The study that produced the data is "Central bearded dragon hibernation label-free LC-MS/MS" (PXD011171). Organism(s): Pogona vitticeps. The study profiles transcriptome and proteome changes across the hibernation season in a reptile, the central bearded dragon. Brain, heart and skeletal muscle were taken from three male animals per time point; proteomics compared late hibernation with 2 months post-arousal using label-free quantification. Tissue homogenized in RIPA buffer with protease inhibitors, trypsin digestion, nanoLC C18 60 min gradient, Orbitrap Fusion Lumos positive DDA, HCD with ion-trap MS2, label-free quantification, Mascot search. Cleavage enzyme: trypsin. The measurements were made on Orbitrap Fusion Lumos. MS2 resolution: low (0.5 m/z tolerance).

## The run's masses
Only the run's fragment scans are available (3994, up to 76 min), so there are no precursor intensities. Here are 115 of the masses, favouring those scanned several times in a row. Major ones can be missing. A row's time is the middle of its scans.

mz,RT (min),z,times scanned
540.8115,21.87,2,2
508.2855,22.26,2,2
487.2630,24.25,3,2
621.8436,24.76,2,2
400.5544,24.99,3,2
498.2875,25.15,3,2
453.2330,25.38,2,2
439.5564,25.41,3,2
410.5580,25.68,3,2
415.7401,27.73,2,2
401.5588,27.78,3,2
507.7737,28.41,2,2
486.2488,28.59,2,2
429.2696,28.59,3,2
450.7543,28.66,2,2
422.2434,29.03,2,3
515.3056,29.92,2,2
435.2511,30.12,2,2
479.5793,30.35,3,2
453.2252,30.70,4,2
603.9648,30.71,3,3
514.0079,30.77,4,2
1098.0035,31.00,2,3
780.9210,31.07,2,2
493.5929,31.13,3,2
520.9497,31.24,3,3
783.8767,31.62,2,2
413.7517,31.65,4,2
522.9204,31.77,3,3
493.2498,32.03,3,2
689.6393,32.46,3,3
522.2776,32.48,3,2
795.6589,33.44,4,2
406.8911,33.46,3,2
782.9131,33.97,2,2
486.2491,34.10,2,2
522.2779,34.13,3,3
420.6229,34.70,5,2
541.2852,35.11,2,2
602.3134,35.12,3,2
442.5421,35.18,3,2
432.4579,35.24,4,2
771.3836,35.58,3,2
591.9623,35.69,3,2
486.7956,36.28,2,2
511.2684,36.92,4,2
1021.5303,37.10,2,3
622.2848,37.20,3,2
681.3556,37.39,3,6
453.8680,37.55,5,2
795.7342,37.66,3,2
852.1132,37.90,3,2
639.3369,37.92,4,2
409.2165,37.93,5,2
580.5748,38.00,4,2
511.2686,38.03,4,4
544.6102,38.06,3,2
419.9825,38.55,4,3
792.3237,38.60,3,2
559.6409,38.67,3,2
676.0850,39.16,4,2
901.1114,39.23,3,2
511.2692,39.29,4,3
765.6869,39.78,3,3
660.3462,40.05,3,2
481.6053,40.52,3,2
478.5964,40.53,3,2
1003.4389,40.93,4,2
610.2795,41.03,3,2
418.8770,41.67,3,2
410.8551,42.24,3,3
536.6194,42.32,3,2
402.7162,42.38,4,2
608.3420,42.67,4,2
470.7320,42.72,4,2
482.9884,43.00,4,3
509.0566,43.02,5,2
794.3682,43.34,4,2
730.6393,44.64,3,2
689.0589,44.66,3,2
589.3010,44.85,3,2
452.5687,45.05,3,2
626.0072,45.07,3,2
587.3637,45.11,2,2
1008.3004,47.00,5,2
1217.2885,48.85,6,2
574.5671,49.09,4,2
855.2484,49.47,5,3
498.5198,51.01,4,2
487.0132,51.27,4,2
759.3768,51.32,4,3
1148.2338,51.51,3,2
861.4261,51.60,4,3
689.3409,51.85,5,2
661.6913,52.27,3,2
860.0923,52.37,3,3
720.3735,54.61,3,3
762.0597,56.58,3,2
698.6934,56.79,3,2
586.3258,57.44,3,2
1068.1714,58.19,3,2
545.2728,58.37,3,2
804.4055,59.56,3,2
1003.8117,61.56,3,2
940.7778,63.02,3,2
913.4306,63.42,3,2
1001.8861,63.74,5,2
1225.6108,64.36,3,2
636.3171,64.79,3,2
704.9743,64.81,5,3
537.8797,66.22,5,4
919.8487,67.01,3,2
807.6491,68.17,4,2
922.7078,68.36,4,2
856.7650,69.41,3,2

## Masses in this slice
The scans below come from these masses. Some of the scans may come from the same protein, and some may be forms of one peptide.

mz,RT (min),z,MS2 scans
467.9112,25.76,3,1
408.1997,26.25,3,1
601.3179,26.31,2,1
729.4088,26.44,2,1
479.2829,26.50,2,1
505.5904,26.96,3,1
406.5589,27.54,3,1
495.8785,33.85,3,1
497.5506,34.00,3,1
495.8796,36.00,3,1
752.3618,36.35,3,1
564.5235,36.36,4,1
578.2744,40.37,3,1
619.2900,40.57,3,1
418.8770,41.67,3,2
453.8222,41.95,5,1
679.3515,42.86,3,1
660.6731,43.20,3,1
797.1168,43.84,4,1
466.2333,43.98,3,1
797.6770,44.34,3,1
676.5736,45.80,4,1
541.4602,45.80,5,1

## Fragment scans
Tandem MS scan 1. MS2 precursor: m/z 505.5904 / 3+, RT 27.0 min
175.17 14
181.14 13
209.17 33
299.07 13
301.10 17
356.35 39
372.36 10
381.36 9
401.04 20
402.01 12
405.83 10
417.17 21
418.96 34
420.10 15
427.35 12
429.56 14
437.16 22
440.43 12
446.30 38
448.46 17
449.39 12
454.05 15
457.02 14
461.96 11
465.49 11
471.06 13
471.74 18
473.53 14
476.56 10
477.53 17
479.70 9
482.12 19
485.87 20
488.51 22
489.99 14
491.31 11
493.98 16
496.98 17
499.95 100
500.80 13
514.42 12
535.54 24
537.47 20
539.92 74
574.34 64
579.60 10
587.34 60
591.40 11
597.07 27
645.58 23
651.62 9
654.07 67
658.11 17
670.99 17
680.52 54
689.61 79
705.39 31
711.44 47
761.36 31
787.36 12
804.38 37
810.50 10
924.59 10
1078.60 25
Peaks accounted for: y1 = 175.17, a2 = 181.14, b2 = 209.17, y6^2 = 356.35, y7^2 = 405.83, b4 = 437.16, y4 = 446.30, y9^2 = 491.31, p-H2O^3 = 499.95, b10^2 = 535.54, y10^2 = 539.92, y5 = 574.34, b6 = 591.40, y11^2 = 597.07, y12^2 = 654.07, b13^2 = 670.99, y13^2 = 689.61, b7 = 705.39, y6 = 711.44, b8 = 804.38, y7 = 810.50, y8 = 924.59, y10 = 1078.60
Call: HANNPGNVHKAAER (confident, 99%)
From: Cannabinoid receptor (CNR1, A0A6J0TD93)

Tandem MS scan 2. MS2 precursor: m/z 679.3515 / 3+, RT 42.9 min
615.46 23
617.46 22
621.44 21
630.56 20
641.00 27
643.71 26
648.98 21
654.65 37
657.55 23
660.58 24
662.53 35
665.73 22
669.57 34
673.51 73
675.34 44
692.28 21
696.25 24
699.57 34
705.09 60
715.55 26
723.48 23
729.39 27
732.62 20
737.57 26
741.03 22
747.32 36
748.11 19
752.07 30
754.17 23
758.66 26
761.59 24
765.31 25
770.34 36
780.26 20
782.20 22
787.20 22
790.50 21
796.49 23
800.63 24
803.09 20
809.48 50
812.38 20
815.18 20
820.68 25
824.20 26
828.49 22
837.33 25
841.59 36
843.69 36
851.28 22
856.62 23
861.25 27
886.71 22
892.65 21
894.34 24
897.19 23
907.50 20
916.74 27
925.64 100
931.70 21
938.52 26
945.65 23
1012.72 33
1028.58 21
Peaks accounted for: y12^2 = 669.57, y6 = 692.28, b7 = 699.57, y13^2 = 747.32, b8 or y14^2 = 812.38, y16^2 = 897.19, y8 = 907.50, y17^2 = 925.64, b18^2 = 945.65, b10 = 1028.58
Call: SVGAVERLTDTSKYTGSHK (confident, 99%)
From: Tubulin polymerization-promoting protein family member 3 (TPPP3, A0ABM5ETQ8)

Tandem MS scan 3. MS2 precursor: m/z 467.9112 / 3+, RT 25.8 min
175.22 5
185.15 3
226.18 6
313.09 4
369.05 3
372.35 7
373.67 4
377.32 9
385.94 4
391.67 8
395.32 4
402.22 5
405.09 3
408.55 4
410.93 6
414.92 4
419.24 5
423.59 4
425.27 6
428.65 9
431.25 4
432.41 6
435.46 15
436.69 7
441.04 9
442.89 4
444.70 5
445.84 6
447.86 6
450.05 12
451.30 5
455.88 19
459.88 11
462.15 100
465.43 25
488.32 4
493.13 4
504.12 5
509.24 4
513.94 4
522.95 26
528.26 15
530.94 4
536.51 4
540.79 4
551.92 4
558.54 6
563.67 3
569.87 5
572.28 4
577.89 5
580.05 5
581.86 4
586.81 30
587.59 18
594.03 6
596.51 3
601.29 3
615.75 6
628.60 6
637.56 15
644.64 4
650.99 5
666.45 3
Peaks accounted for: nothing assigned
Call: unassigned

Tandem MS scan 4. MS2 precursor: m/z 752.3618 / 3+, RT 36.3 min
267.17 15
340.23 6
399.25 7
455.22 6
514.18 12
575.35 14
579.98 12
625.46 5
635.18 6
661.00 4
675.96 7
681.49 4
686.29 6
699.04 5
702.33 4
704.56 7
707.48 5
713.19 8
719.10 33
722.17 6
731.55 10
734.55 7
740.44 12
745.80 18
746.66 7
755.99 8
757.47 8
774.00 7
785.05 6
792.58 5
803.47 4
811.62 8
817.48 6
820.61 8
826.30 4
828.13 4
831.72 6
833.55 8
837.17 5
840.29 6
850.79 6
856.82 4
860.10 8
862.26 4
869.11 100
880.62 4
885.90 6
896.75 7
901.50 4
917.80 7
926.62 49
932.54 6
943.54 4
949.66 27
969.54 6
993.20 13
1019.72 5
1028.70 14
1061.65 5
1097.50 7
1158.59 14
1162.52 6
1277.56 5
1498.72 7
Peaks accounted for: b4-H2O = 340.23, b5 = 455.22, y6 = 575.35, y11^2 = 579.98, y7 = 704.56, b8-NH3 = 740.44, b8 = 757.47, y8 = 817.48, b17^2 = 869.11, y9 = 932.54, y18^2 = 949.66, b10 = 969.54, y19^2 = 993.20, y20^2 = 1028.70, y10 = 1061.65, b11 = 1097.50, y11 = 1158.59, y14 = 1498.72
Call: AKASPAC[Carbamidomethyl]APDQPEDLEGSRGAK (confident, 99%)
From: Nardilysin (NRDC, A0ABM5G7T0)

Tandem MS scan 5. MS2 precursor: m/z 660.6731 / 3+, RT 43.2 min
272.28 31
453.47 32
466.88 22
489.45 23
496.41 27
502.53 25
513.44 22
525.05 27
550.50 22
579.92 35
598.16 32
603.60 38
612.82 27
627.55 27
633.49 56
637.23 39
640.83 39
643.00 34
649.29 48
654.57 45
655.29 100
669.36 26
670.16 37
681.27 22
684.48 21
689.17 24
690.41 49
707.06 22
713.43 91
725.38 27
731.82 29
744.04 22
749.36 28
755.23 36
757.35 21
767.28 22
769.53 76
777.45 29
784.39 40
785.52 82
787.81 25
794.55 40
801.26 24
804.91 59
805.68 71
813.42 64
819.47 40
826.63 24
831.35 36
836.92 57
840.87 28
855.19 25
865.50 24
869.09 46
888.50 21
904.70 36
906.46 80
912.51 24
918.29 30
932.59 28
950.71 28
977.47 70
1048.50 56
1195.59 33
Peaks accounted for: y2 = 272.28, b10^2 = 466.88, y9^2 = 489.45, y4 = 496.41, b11^2 = 502.53, y15^3 = 513.44, y10^2 = 525.05, y17^3 = 579.92, y11^2 = 598.16, y18^3 = 603.60, y5 = 633.49, y13^2 = 669.36, y6 = 690.41, y15^2 = 769.53, b17-H2O^2 = 777.45, b9 = 785.52, y16^2 = 804.91, y7 = 819.47, b18^2 = 855.19, y17^2 = 869.09, y8-H2O = 888.50, y18^2 = 904.70, y8 = 906.46, b10 = 932.59, y9 = 977.47, y10 = 1048.50, y11 = 1195.59
Call: ATAKATVAAFAASEGHSHPR (confident, 99%)
From: Protein lin-7 homolog (LIN7A, A0A6J0UK78)

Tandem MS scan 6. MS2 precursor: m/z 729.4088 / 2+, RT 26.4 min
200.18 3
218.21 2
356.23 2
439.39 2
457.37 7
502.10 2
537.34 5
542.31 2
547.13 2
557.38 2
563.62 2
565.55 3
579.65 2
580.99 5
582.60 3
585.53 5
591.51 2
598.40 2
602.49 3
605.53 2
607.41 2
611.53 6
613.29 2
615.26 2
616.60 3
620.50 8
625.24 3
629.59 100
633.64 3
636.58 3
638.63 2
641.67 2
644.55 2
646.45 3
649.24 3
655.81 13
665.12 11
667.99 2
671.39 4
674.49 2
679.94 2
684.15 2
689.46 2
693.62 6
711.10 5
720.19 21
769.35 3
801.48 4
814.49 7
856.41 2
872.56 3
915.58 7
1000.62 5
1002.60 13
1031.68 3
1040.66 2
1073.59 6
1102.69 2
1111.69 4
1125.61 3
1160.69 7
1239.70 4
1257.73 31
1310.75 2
Peaks accounted for: nothing assigned
Call: not identified

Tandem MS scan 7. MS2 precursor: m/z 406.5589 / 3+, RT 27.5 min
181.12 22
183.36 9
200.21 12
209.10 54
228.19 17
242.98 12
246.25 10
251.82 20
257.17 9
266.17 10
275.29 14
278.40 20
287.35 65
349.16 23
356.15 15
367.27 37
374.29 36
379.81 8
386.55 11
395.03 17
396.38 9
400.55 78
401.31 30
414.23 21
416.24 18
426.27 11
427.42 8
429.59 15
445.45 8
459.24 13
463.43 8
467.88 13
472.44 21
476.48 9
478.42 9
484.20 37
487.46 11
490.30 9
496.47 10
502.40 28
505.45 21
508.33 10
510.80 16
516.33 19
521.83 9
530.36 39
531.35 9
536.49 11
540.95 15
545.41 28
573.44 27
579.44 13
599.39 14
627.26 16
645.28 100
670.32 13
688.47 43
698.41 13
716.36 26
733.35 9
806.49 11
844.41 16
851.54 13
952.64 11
Peaks accounted for: a2 = 181.12, b2 = 209.10, y4^2 = 251.82, b3 = 266.17, y2 = 275.29, y5^2 = 287.35, b4-H2O = 349.16, b4 = 367.27, y3 = 374.29, p-H2O^3 = 400.55, y7^2 = 426.27, b9-H2O^2 = 463.43, b9^2 = 472.44, y4 = 502.40, y9^2 = 505.45, b5 = 530.36, b5 13C = 531.35, b10^2 = 536.49, y10^2 = 540.95, y5 = 573.44, b6-H2O = 627.26, b6 = 645.28, y6 = 688.47, b7 = 716.36, b8 = 844.41, y7 = 851.54, y8 = 952.64
Call: HAGTYDAKVKK (confident, 99%)
From: Tubulin polymerization-promoting protein family member 3 (TPPP3, A0ABM5ETQ8)

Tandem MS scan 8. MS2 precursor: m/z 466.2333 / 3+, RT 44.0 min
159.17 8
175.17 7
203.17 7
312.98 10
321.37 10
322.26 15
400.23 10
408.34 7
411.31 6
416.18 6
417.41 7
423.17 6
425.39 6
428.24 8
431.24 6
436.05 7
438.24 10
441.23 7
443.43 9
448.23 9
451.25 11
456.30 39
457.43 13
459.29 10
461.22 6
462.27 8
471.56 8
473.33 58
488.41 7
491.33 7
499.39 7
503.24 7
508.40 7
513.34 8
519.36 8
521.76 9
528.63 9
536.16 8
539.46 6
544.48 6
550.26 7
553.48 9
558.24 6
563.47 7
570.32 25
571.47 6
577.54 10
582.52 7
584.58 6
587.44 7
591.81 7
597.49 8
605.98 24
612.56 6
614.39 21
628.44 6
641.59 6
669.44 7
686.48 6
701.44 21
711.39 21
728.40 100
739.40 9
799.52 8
Peaks accounted for: y1 = 175.17, y2 = 322.26, y3 = 451.25, b4-NH3 = 456.30, b4-NH3 13C = 457.43, b4 = 473.33, b5 = 570.32, b5 13C = 571.47, y4 = 614.39, b6 = 669.44, y5-NH3 = 711.39, y5 = 728.40
Call: KTENPVNYEFR (confident, 99%)
From: Thy-1 membrane glycoprotein (THY1, A0ABM5EQD4)

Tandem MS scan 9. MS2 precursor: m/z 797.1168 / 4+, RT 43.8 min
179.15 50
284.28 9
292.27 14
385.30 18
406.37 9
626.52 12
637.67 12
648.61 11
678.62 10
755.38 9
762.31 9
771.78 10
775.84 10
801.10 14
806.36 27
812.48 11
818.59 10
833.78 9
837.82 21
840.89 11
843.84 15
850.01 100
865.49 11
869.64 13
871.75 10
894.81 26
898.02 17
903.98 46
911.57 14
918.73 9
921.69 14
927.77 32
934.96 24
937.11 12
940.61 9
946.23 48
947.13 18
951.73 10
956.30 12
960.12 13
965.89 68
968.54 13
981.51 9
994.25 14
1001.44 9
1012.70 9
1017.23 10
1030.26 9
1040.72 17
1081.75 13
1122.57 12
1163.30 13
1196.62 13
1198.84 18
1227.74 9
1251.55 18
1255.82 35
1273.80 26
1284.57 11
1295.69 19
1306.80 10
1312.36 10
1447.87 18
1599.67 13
Peaks accounted for: y1 = 179.15, b3 = 284.28, y2 = 292.27, b4 = 385.30, y4 = 406.37, b14^2 = 648.61, b26^3 = 903.98, b27^3 = 927.77, y17-H2O^2 = 937.11, y17^2 = 946.23, b20-H2O^2 = 956.30, b29^3 = 965.89, y28^3 = 968.54, b10 = 981.51, y29^3 = 1001.44, b13 = 1196.62, b25^2 = 1273.80, b14 = 1295.69, b29^2 = 1447.87
Call: SPVTPQGKADGSAVPGSRVHEEDDEYAGGLC[Carbamidomethyl] (fairly confident, 90%)
From: Gamma-soluble NSF attachment protein (NAPG, A0A6J0TSN5)

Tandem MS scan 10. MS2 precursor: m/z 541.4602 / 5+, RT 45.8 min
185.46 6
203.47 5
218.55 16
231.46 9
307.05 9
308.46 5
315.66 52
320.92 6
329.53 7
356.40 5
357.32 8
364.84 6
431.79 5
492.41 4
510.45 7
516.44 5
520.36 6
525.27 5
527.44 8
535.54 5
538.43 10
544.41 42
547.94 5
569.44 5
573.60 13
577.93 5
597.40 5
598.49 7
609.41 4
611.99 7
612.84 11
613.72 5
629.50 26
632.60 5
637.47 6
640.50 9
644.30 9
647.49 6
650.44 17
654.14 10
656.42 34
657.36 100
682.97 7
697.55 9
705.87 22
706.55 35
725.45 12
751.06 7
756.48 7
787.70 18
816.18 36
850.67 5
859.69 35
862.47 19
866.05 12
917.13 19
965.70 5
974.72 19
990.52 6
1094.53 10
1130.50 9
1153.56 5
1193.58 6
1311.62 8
Peaks accounted for: b6^2 = 329.53, y8^2 = 431.79, b5-NH3 = 527.44, b5 = 544.41, y16^3 = 573.60, y5 = 597.40, y11^2 = 612.84, a6 = 629.50, b6-NH3 = 640.50, y18^3 = 650.44, y6 = 654.14, y12^2 = 656.42, b6 = 657.36, y13^2 = 705.87, y7 = 725.45, b7 = 756.48, y14^2 = 787.70, y15^2 = 816.18, y16^2 = 859.69, y8 = 862.47, y17^2 = 917.13, y18-H2O^2 = 965.70, y18^2 = 974.72, y9 = 990.52, b11 = 1130.50, y10 = 1153.56, y12 = 1311.62
Call: SGRENIVDDSGYVSAYKHAGTYDAK (confident, 99%)
From: Tubulin polymerization-promoting protein family member 3 (TPPP3, A0ABM5ETQ8)

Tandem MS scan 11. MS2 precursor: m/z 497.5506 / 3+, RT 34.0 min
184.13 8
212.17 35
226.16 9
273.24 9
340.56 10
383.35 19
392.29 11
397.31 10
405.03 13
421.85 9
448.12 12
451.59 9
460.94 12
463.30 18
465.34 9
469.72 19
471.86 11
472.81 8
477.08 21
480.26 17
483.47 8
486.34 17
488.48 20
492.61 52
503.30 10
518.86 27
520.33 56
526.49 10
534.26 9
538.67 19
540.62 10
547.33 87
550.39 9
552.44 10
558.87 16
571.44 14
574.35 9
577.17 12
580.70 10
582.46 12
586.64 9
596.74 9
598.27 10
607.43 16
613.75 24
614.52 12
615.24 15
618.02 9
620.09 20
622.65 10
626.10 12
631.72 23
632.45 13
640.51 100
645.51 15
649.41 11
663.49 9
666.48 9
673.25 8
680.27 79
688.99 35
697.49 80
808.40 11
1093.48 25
Peaks accounted for: a2 = 184.13, b2 = 212.17, y3 = 392.29, b8-H2O^2 = 397.31, y7^2 = 405.03, y4 = 463.30, b9^2 = 486.34, y5-NH3 = 503.30, y10^2 = 518.86, y5 = 520.33, y11^2 = 547.33, b11^2 = 550.39, y12^2 = 640.51, y6 = 680.27, y13^2 = 697.49, y7 = 808.40, y11 = 1093.48
Call: PNWGGGNKC[Carbamidomethyl]GAC[Carbamidomethyl]GR (confident, 99%)
From: Cysteine and glycine-rich protein 2 (CSRP2, A0A6J0UGQ3)

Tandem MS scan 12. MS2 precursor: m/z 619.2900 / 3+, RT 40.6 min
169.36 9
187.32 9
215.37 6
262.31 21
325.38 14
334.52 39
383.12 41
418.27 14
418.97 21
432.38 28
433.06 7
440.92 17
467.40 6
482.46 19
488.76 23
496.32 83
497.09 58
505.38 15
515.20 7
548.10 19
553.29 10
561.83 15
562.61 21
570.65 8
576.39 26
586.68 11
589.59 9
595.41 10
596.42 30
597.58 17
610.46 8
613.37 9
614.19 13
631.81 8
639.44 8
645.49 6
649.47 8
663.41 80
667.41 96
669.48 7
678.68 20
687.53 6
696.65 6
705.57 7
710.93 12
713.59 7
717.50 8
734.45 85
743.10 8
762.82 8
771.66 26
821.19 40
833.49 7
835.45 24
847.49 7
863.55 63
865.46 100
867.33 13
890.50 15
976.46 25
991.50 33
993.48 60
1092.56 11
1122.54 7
Peaks accounted for: y2 = 262.31, b5^2 = 334.52, b6^2 = 383.12, b7^2 = 432.38, b3 = 467.40, b8^2 = 496.32, y4 = 505.38, b9^2 or y15^3 = 561.83, y5 = 576.39, y11^2 = 595.41, b4 = 596.42, p-H2O^3 = 613.37, b11-H2O^2 = 631.81, a5 = 639.44, y6-H2O = 645.49, b5-H2O = 649.47, y6 = 663.41, b5 = 667.41, y7-NH3 = 717.50, y7 = 734.45, y8-H2O = 847.49, b7 = 863.55, y8 = 865.46, y9-NH3 = 976.46, b8 = 991.50, y9 = 993.48, y10 = 1092.56, b9 = 1122.54
Call: [Acetyl]-MRHEAPVQMASAQDSR (confident, 99%)
From: Ras-related protein Rab-3 (RAB3C, A0A6J0V1I5)

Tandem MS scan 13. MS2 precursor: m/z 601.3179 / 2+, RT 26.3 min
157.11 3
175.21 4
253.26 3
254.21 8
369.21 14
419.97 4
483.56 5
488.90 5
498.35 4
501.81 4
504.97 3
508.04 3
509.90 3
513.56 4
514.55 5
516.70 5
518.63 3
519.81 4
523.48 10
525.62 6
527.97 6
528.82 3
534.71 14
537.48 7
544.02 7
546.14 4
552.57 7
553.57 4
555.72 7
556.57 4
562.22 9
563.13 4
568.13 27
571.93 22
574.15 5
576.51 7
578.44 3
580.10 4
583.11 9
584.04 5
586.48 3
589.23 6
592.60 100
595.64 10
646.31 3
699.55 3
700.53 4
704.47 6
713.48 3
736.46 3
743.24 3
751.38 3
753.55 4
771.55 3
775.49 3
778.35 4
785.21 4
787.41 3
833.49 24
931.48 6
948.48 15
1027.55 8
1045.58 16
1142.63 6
Peaks accounted for: y1-H2O = 157.11, y1 = 175.21, b2 = 254.21, b3 = 369.21, b4 = 498.35, y10^2 = 523.48, b5-NH3 = 568.13, p-H2O^2 = 592.60, y7 = 704.47, b6 = 713.48, y8 = 833.49, y9-NH3 = 931.48, y9 = 948.48, y10 = 1045.58
Call: RPDESKGVASR (confident, 99%)
From: Gephyrin isoform X1 (GPHN, A0ABM5F9V6)

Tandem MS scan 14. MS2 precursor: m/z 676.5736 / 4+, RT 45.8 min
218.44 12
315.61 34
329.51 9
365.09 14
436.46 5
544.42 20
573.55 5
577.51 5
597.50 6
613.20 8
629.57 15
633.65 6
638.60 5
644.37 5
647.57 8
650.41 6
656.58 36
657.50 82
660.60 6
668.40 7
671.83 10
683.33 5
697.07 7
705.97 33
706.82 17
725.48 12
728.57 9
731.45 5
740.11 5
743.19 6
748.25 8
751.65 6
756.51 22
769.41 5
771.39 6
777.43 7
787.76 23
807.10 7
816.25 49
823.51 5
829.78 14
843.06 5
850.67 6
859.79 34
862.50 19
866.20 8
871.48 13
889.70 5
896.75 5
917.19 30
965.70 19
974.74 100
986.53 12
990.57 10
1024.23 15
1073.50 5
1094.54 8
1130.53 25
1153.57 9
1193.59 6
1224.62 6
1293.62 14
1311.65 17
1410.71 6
Same neutral mass as scan 10, at another charge and at about the same time. Shared peaks include that scan's y12^2, y13^2, y14^2, y15^2, y16^2, y16^3, y17^2 and y18^2.
Peaks accounted for: y2 = 218.44, b6^2 = 329.51, b8^2 = 436.46, b5 = 544.42, y16^3 = 573.55, y10^2 = 577.51, y5 = 597.50, y12^2 = 656.58, b6 = 657.50, y19^3 = 683.33, y13^2 = 705.97, y7 = 725.48, a7 = 728.57, b7 = 756.51, y14^2 = 787.76, y15-H2O^2 = 807.10, y15^2 = 816.25, b23^3 = 829.78, y16-H2O^2 = 850.67, y16^2 = 859.79, y8 = 862.50, b8 = 871.48, y17^2 = 917.19, y18-H2O^2 = 965.70, y18^2 = 974.74, b9 = 986.53, y9 = 990.57, y19^2 = 1024.23, b10 = 1073.50, b11 = 1130.53, y10 = 1153.57, y11 = 1224.62, b12 = 1293.62, y12 = 1311.65, y13 = 1410.71
Call: SGRENIVDDSGYVSAYKHAGTYDAK (confident, 99%)
From: Tubulin polymerization-promoting protein family member 3 (TPPP3, A0ABM5ETQ8)

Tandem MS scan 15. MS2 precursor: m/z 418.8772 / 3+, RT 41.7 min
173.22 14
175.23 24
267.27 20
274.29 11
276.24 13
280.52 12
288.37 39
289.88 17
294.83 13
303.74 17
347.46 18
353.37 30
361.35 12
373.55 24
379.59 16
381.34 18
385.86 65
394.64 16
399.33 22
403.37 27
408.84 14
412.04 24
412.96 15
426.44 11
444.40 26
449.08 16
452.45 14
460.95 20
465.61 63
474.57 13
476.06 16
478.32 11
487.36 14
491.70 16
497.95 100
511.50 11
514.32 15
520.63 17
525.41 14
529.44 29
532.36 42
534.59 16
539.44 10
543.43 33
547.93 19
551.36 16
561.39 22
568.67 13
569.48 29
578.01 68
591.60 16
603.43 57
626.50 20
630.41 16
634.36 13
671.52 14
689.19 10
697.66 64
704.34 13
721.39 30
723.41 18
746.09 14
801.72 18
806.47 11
Peaks accounted for: nothing assigned
Call: unidentified

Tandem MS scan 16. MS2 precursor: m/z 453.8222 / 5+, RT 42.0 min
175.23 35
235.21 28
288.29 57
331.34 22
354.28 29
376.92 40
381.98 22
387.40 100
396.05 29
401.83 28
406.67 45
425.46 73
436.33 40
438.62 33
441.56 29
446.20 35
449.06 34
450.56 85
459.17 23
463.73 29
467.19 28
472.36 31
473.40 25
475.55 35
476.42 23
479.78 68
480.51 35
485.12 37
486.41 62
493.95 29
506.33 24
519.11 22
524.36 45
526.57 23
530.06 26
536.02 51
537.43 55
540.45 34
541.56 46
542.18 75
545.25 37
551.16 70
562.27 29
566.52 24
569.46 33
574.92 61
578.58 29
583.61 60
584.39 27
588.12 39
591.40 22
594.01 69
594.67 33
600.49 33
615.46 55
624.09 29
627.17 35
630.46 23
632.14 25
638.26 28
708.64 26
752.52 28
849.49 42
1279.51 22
Peaks accounted for: y1 = 175.23, y2 = 288.29, b6^2 = 331.34, b3 = 354.28, y6^2 = 376.92, y3 = 387.40, b7^2 = 396.05, y7^2 = 425.46, p-H2O^5 = 450.56, b4 or b12-H2O^3 = 467.19, y4 = 486.41, y8^2 = 493.95, b5-H2O = 506.33, b5 = 524.36, y13^3 = 536.02, b9^2 = 540.45, b10^2 = 583.61, y10^2 = 594.01, y15^3 = 600.49, y5 = 615.46, b16^3 = 627.17, y16^3 = 638.26, y6 = 752.52, y7 = 849.49, b11 = 1279.51
Call: HTDLGHEC[Carbamidomethyl]ESIHPHEVVLR (confident, 99%)
From: Neuroligin-1 isoform X1 (NLGN1, A0ABM5G3T3)

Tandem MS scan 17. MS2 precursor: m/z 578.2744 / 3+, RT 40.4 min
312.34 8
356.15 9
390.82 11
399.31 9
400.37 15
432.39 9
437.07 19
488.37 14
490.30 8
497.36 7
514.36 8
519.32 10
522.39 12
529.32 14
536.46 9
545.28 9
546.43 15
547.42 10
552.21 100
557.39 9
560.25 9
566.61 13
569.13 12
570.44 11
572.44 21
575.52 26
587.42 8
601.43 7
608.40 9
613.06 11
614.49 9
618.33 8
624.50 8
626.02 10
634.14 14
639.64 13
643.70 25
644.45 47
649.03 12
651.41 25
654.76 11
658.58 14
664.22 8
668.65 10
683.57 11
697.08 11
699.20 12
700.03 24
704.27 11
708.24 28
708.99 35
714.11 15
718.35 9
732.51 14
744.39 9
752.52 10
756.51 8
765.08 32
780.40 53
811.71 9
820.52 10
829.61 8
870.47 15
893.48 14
Peaks accounted for: nothing assigned
Call: none found

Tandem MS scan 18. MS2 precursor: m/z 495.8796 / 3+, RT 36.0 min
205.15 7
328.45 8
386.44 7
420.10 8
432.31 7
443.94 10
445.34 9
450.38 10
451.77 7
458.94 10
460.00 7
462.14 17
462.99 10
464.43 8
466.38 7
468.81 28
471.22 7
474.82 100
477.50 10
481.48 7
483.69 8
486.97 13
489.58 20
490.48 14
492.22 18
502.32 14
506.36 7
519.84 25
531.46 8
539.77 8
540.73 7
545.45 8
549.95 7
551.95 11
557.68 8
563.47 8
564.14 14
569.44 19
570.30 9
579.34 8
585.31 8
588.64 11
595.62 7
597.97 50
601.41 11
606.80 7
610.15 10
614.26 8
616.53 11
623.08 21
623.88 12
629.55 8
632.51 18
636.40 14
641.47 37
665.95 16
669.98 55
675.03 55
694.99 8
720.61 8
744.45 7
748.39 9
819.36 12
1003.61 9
Peaks accounted for: b2 = 205.15, b9-H2O^2 = 445.34, y8^2 = 462.14, y4 = 492.22, y9^2 = 519.84, y10^2 = 569.44, y5 = 579.34, y11^2 = 597.97, y6 = 636.40, y12^2 = 641.47, y13^2 = 669.98
Call: M[Oxidation]GSGVDRMGSGMER (confident, 99%)
From: Heterogeneous nuclear ribonucleoprotein M isoform X2 (HNRNPM, A0A6J0SJE8)

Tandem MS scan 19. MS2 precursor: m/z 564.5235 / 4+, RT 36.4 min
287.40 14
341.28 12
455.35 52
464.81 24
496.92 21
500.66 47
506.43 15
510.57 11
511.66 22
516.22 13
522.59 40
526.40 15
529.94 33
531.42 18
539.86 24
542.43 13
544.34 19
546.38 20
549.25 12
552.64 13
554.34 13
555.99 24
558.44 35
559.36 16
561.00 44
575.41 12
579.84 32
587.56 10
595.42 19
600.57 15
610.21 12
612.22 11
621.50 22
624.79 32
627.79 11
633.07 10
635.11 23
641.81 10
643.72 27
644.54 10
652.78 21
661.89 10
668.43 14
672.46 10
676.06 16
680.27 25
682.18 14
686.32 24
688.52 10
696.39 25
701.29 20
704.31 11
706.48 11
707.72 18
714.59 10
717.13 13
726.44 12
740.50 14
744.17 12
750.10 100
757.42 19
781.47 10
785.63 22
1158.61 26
Same neutral mass as scan 4, at another charge and at about the same time. Recurring here: scan 4's b5, b8, y6, y7, y11 and y11^2.
Peaks accounted for: b4-NH3 = 341.28, b5 = 455.35, y14^3 = 500.66, b6 = 526.40, y10^2 = 531.42, b11^2 = 549.25, y6 = 575.41, y11^2 = 579.84, y12^2 = 643.72, b7-H2O = 668.43, y13^2 = 701.29, y7 = 704.31, y14^2 = 750.10, b8 = 757.42, y15^2 = 785.63, y11 = 1158.61
Call: AKASPAC[Carbamidomethyl]APDQPEDLEGSRGAK (confident, 99%)
From: Nardilysin (NRDC, A0ABM5G7T0)

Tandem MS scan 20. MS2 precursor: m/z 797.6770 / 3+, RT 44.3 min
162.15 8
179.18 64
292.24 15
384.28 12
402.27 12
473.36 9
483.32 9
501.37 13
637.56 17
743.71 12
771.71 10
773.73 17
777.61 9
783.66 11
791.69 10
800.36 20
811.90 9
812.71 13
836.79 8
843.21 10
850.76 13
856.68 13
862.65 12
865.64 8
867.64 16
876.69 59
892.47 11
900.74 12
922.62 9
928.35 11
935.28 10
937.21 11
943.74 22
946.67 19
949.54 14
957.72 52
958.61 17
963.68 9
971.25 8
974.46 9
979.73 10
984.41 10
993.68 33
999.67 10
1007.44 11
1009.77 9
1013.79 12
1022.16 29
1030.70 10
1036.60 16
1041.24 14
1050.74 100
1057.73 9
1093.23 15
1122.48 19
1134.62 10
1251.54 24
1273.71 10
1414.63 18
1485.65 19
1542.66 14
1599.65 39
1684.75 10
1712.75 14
Compared with scan 9, the neutral mass is about 794.43 Da lighter. Shared peaks include that scan's y1 and y2. Moved by the same mass, divided by the ion's charge: that scan's b13 to 402.27 (b5 here), b14 to 501.37 (b6 here), b25^2 to 876.69 (b17^2 here), b29^2 to 1050.74 (b21^2 here).
Peaks accounted for: y1 = 179.18, y2 = 292.24, b5-H2O = 384.28, b5 = 402.27, b6-H2O = 483.32, b6 = 501.37, p-H2O^3 = 791.69, b16^2 = 811.90, b17^2 = 876.69, b18^2 = 957.72, b19-H2O^2 = 984.41, b19^2 = 993.68, b20^2 or y19-H2O^2 = 1022.16, b21^2 = 1050.74, b12 = 1134.62
Call: ADGSAVPGSRVHEEDDEYAGGLC[Carbamidomethyl] (confident, 99%)
From: Gamma-soluble NSF attachment protein (NAPG, A0A6J0TSN5)

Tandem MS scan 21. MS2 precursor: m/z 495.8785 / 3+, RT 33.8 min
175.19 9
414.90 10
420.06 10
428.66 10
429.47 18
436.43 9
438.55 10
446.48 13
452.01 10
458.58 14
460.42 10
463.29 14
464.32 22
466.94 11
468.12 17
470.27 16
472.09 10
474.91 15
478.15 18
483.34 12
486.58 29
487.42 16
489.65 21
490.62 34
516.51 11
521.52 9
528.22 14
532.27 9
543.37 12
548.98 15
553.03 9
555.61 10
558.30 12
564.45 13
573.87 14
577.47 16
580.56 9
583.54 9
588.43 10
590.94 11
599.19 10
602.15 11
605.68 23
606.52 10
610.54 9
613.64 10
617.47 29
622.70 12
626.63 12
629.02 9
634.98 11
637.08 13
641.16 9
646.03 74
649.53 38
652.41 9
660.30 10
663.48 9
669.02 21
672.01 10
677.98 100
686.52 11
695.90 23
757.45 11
Peaks accounted for: y1 = 175.19, y8^2 = 470.27, y10^2 = 577.47, y12^2 = 649.53, y6 = 652.41, y13^2 = 677.98
Call: MGSGVDRMGSGM[Oxidation]ER (fairly confident, 95%)
From: Heterogeneous nuclear ribonucleoprotein M isoform X2 (HNRNPM, A0A6J0SJE8)

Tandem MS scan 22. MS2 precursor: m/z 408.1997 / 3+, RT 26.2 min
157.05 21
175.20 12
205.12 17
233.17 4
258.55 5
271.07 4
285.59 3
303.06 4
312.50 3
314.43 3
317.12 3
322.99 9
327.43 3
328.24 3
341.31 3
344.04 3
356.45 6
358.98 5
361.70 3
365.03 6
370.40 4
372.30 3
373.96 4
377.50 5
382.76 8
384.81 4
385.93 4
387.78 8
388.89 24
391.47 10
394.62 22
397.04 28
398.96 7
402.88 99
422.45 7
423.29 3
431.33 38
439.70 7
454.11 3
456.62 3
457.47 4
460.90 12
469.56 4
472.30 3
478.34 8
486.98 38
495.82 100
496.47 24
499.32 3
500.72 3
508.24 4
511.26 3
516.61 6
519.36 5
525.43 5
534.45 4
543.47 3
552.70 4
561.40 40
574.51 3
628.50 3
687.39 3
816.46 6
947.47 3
Peaks accounted for: y1-H2O = 157.05, y1 = 175.20, a2 = 205.12, b2 = 233.17, y2 = 303.06, y5^2 = 322.99, y6^2 = 387.78, y7^2 = 431.33, b8^2 = 460.90, y8-H2O^2 = 486.98, y8^2 = 495.82, y9^2 = 561.40
Call: TMESEEGRKR (confident, 99%)
From: sphingomyelin phosphodiesterase (SMPD3, A0A6J0UT52)

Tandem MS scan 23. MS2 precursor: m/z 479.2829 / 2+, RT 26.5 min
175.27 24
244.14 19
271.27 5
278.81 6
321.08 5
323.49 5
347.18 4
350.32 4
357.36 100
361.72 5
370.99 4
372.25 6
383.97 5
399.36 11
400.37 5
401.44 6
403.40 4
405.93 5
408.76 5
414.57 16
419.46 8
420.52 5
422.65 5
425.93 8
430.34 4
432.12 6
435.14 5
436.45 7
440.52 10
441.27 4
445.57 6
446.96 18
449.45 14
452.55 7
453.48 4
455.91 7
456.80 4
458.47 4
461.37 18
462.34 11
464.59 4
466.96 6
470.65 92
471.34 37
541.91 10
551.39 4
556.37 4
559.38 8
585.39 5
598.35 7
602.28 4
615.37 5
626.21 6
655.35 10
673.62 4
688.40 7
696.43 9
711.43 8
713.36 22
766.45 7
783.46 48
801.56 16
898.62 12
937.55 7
Peaks accounted for: y1 = 175.27, b3 = 399.36, p-H2O^2 = 470.65, y6 = 559.38, b6 = 598.35, b7 = 655.35, y7 = 688.40, b8-NH3 = 766.45, b8 = 783.46, y8 = 801.56
Call: RLEAGAGKR (confident, 98%)
From: Glycerol-3-phosphate phosphatase (PGP, A0ABM5EZ70)

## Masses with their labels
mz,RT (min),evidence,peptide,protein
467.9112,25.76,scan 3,unassigned,-
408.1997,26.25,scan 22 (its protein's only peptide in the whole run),TMESEEGRKR,SMPD3 (rests on one peptide)
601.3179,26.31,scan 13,RPDESKGVASR,GPHN
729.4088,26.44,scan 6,unassigned,-
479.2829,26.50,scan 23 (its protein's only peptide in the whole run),RLEAGAGKR,PGP (rests on one peptide)
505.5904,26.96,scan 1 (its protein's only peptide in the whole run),HANNPGNVHKAAER,CNR1 (rests on one peptide)
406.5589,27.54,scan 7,HAGTYDAKVKK,TPPP3
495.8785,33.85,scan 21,MGSGVDRMGSGM[Oxidation]ER,HNRNPM
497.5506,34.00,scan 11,PNWGGGNKC[Carbamidomethyl]GAC[Carbamidomethyl]GR,CSRP2
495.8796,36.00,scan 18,M[Oxidation]GSGVDRMGSGMER,HNRNPM
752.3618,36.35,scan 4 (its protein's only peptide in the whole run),AKASPAC[Carbamidomethyl]APDQPEDLEGSRGAK,NRDC (rests on one peptide)
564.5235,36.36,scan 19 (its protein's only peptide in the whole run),AKASPAC[Carbamidomethyl]APDQPEDLEGSRGAK,NRDC (rests on one peptide)
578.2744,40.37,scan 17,unassigned,-
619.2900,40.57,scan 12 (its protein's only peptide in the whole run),[Acetyl]-MRHEAPVQMASAQDSR,RAB3C (rests on one peptide)
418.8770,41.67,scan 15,unassigned,-
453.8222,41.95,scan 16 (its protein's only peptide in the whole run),HTDLGHEC[Carbamidomethyl]ESIHPHEVVLR,NLGN1 (rests on one peptide)
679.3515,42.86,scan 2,SVGAVERLTDTSKYTGSHK,TPPP3
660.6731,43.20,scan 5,ATAKATVAAFAASEGHSHPR,LIN7A
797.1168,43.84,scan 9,SPVTPQGKADGSAVPGSRVHEEDDEYAGGLC[Carbamidomethyl],NAPG
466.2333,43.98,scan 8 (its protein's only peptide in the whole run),KTENPVNYEFR,THY1 (rests on one peptide)
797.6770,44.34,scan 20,ADGSAVPGSRVHEEDDEYAGGLC[Carbamidomethyl],NAPG
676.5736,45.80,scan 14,SGRENIVDDSGYVSAYKHAGTYDAK,TPPP3
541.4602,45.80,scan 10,SGRENIVDDSGYVSAYKHAGTYDAK,TPPP3

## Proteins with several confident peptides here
- Scans 2, 7, 10 and 14: 3 peptides of Tubulin polymerization-promoting protein family member 3 (TPPP3, A0ABM5ETQ8). These scans cover residues 132-150 and 163-190 of its 190 residues.
- Scans 9 and 20: 2 peptides of Gamma-soluble NSF attachment protein (NAPG, A0A6J0TSN5). These scans cover residues 284-314 of its 314 residues.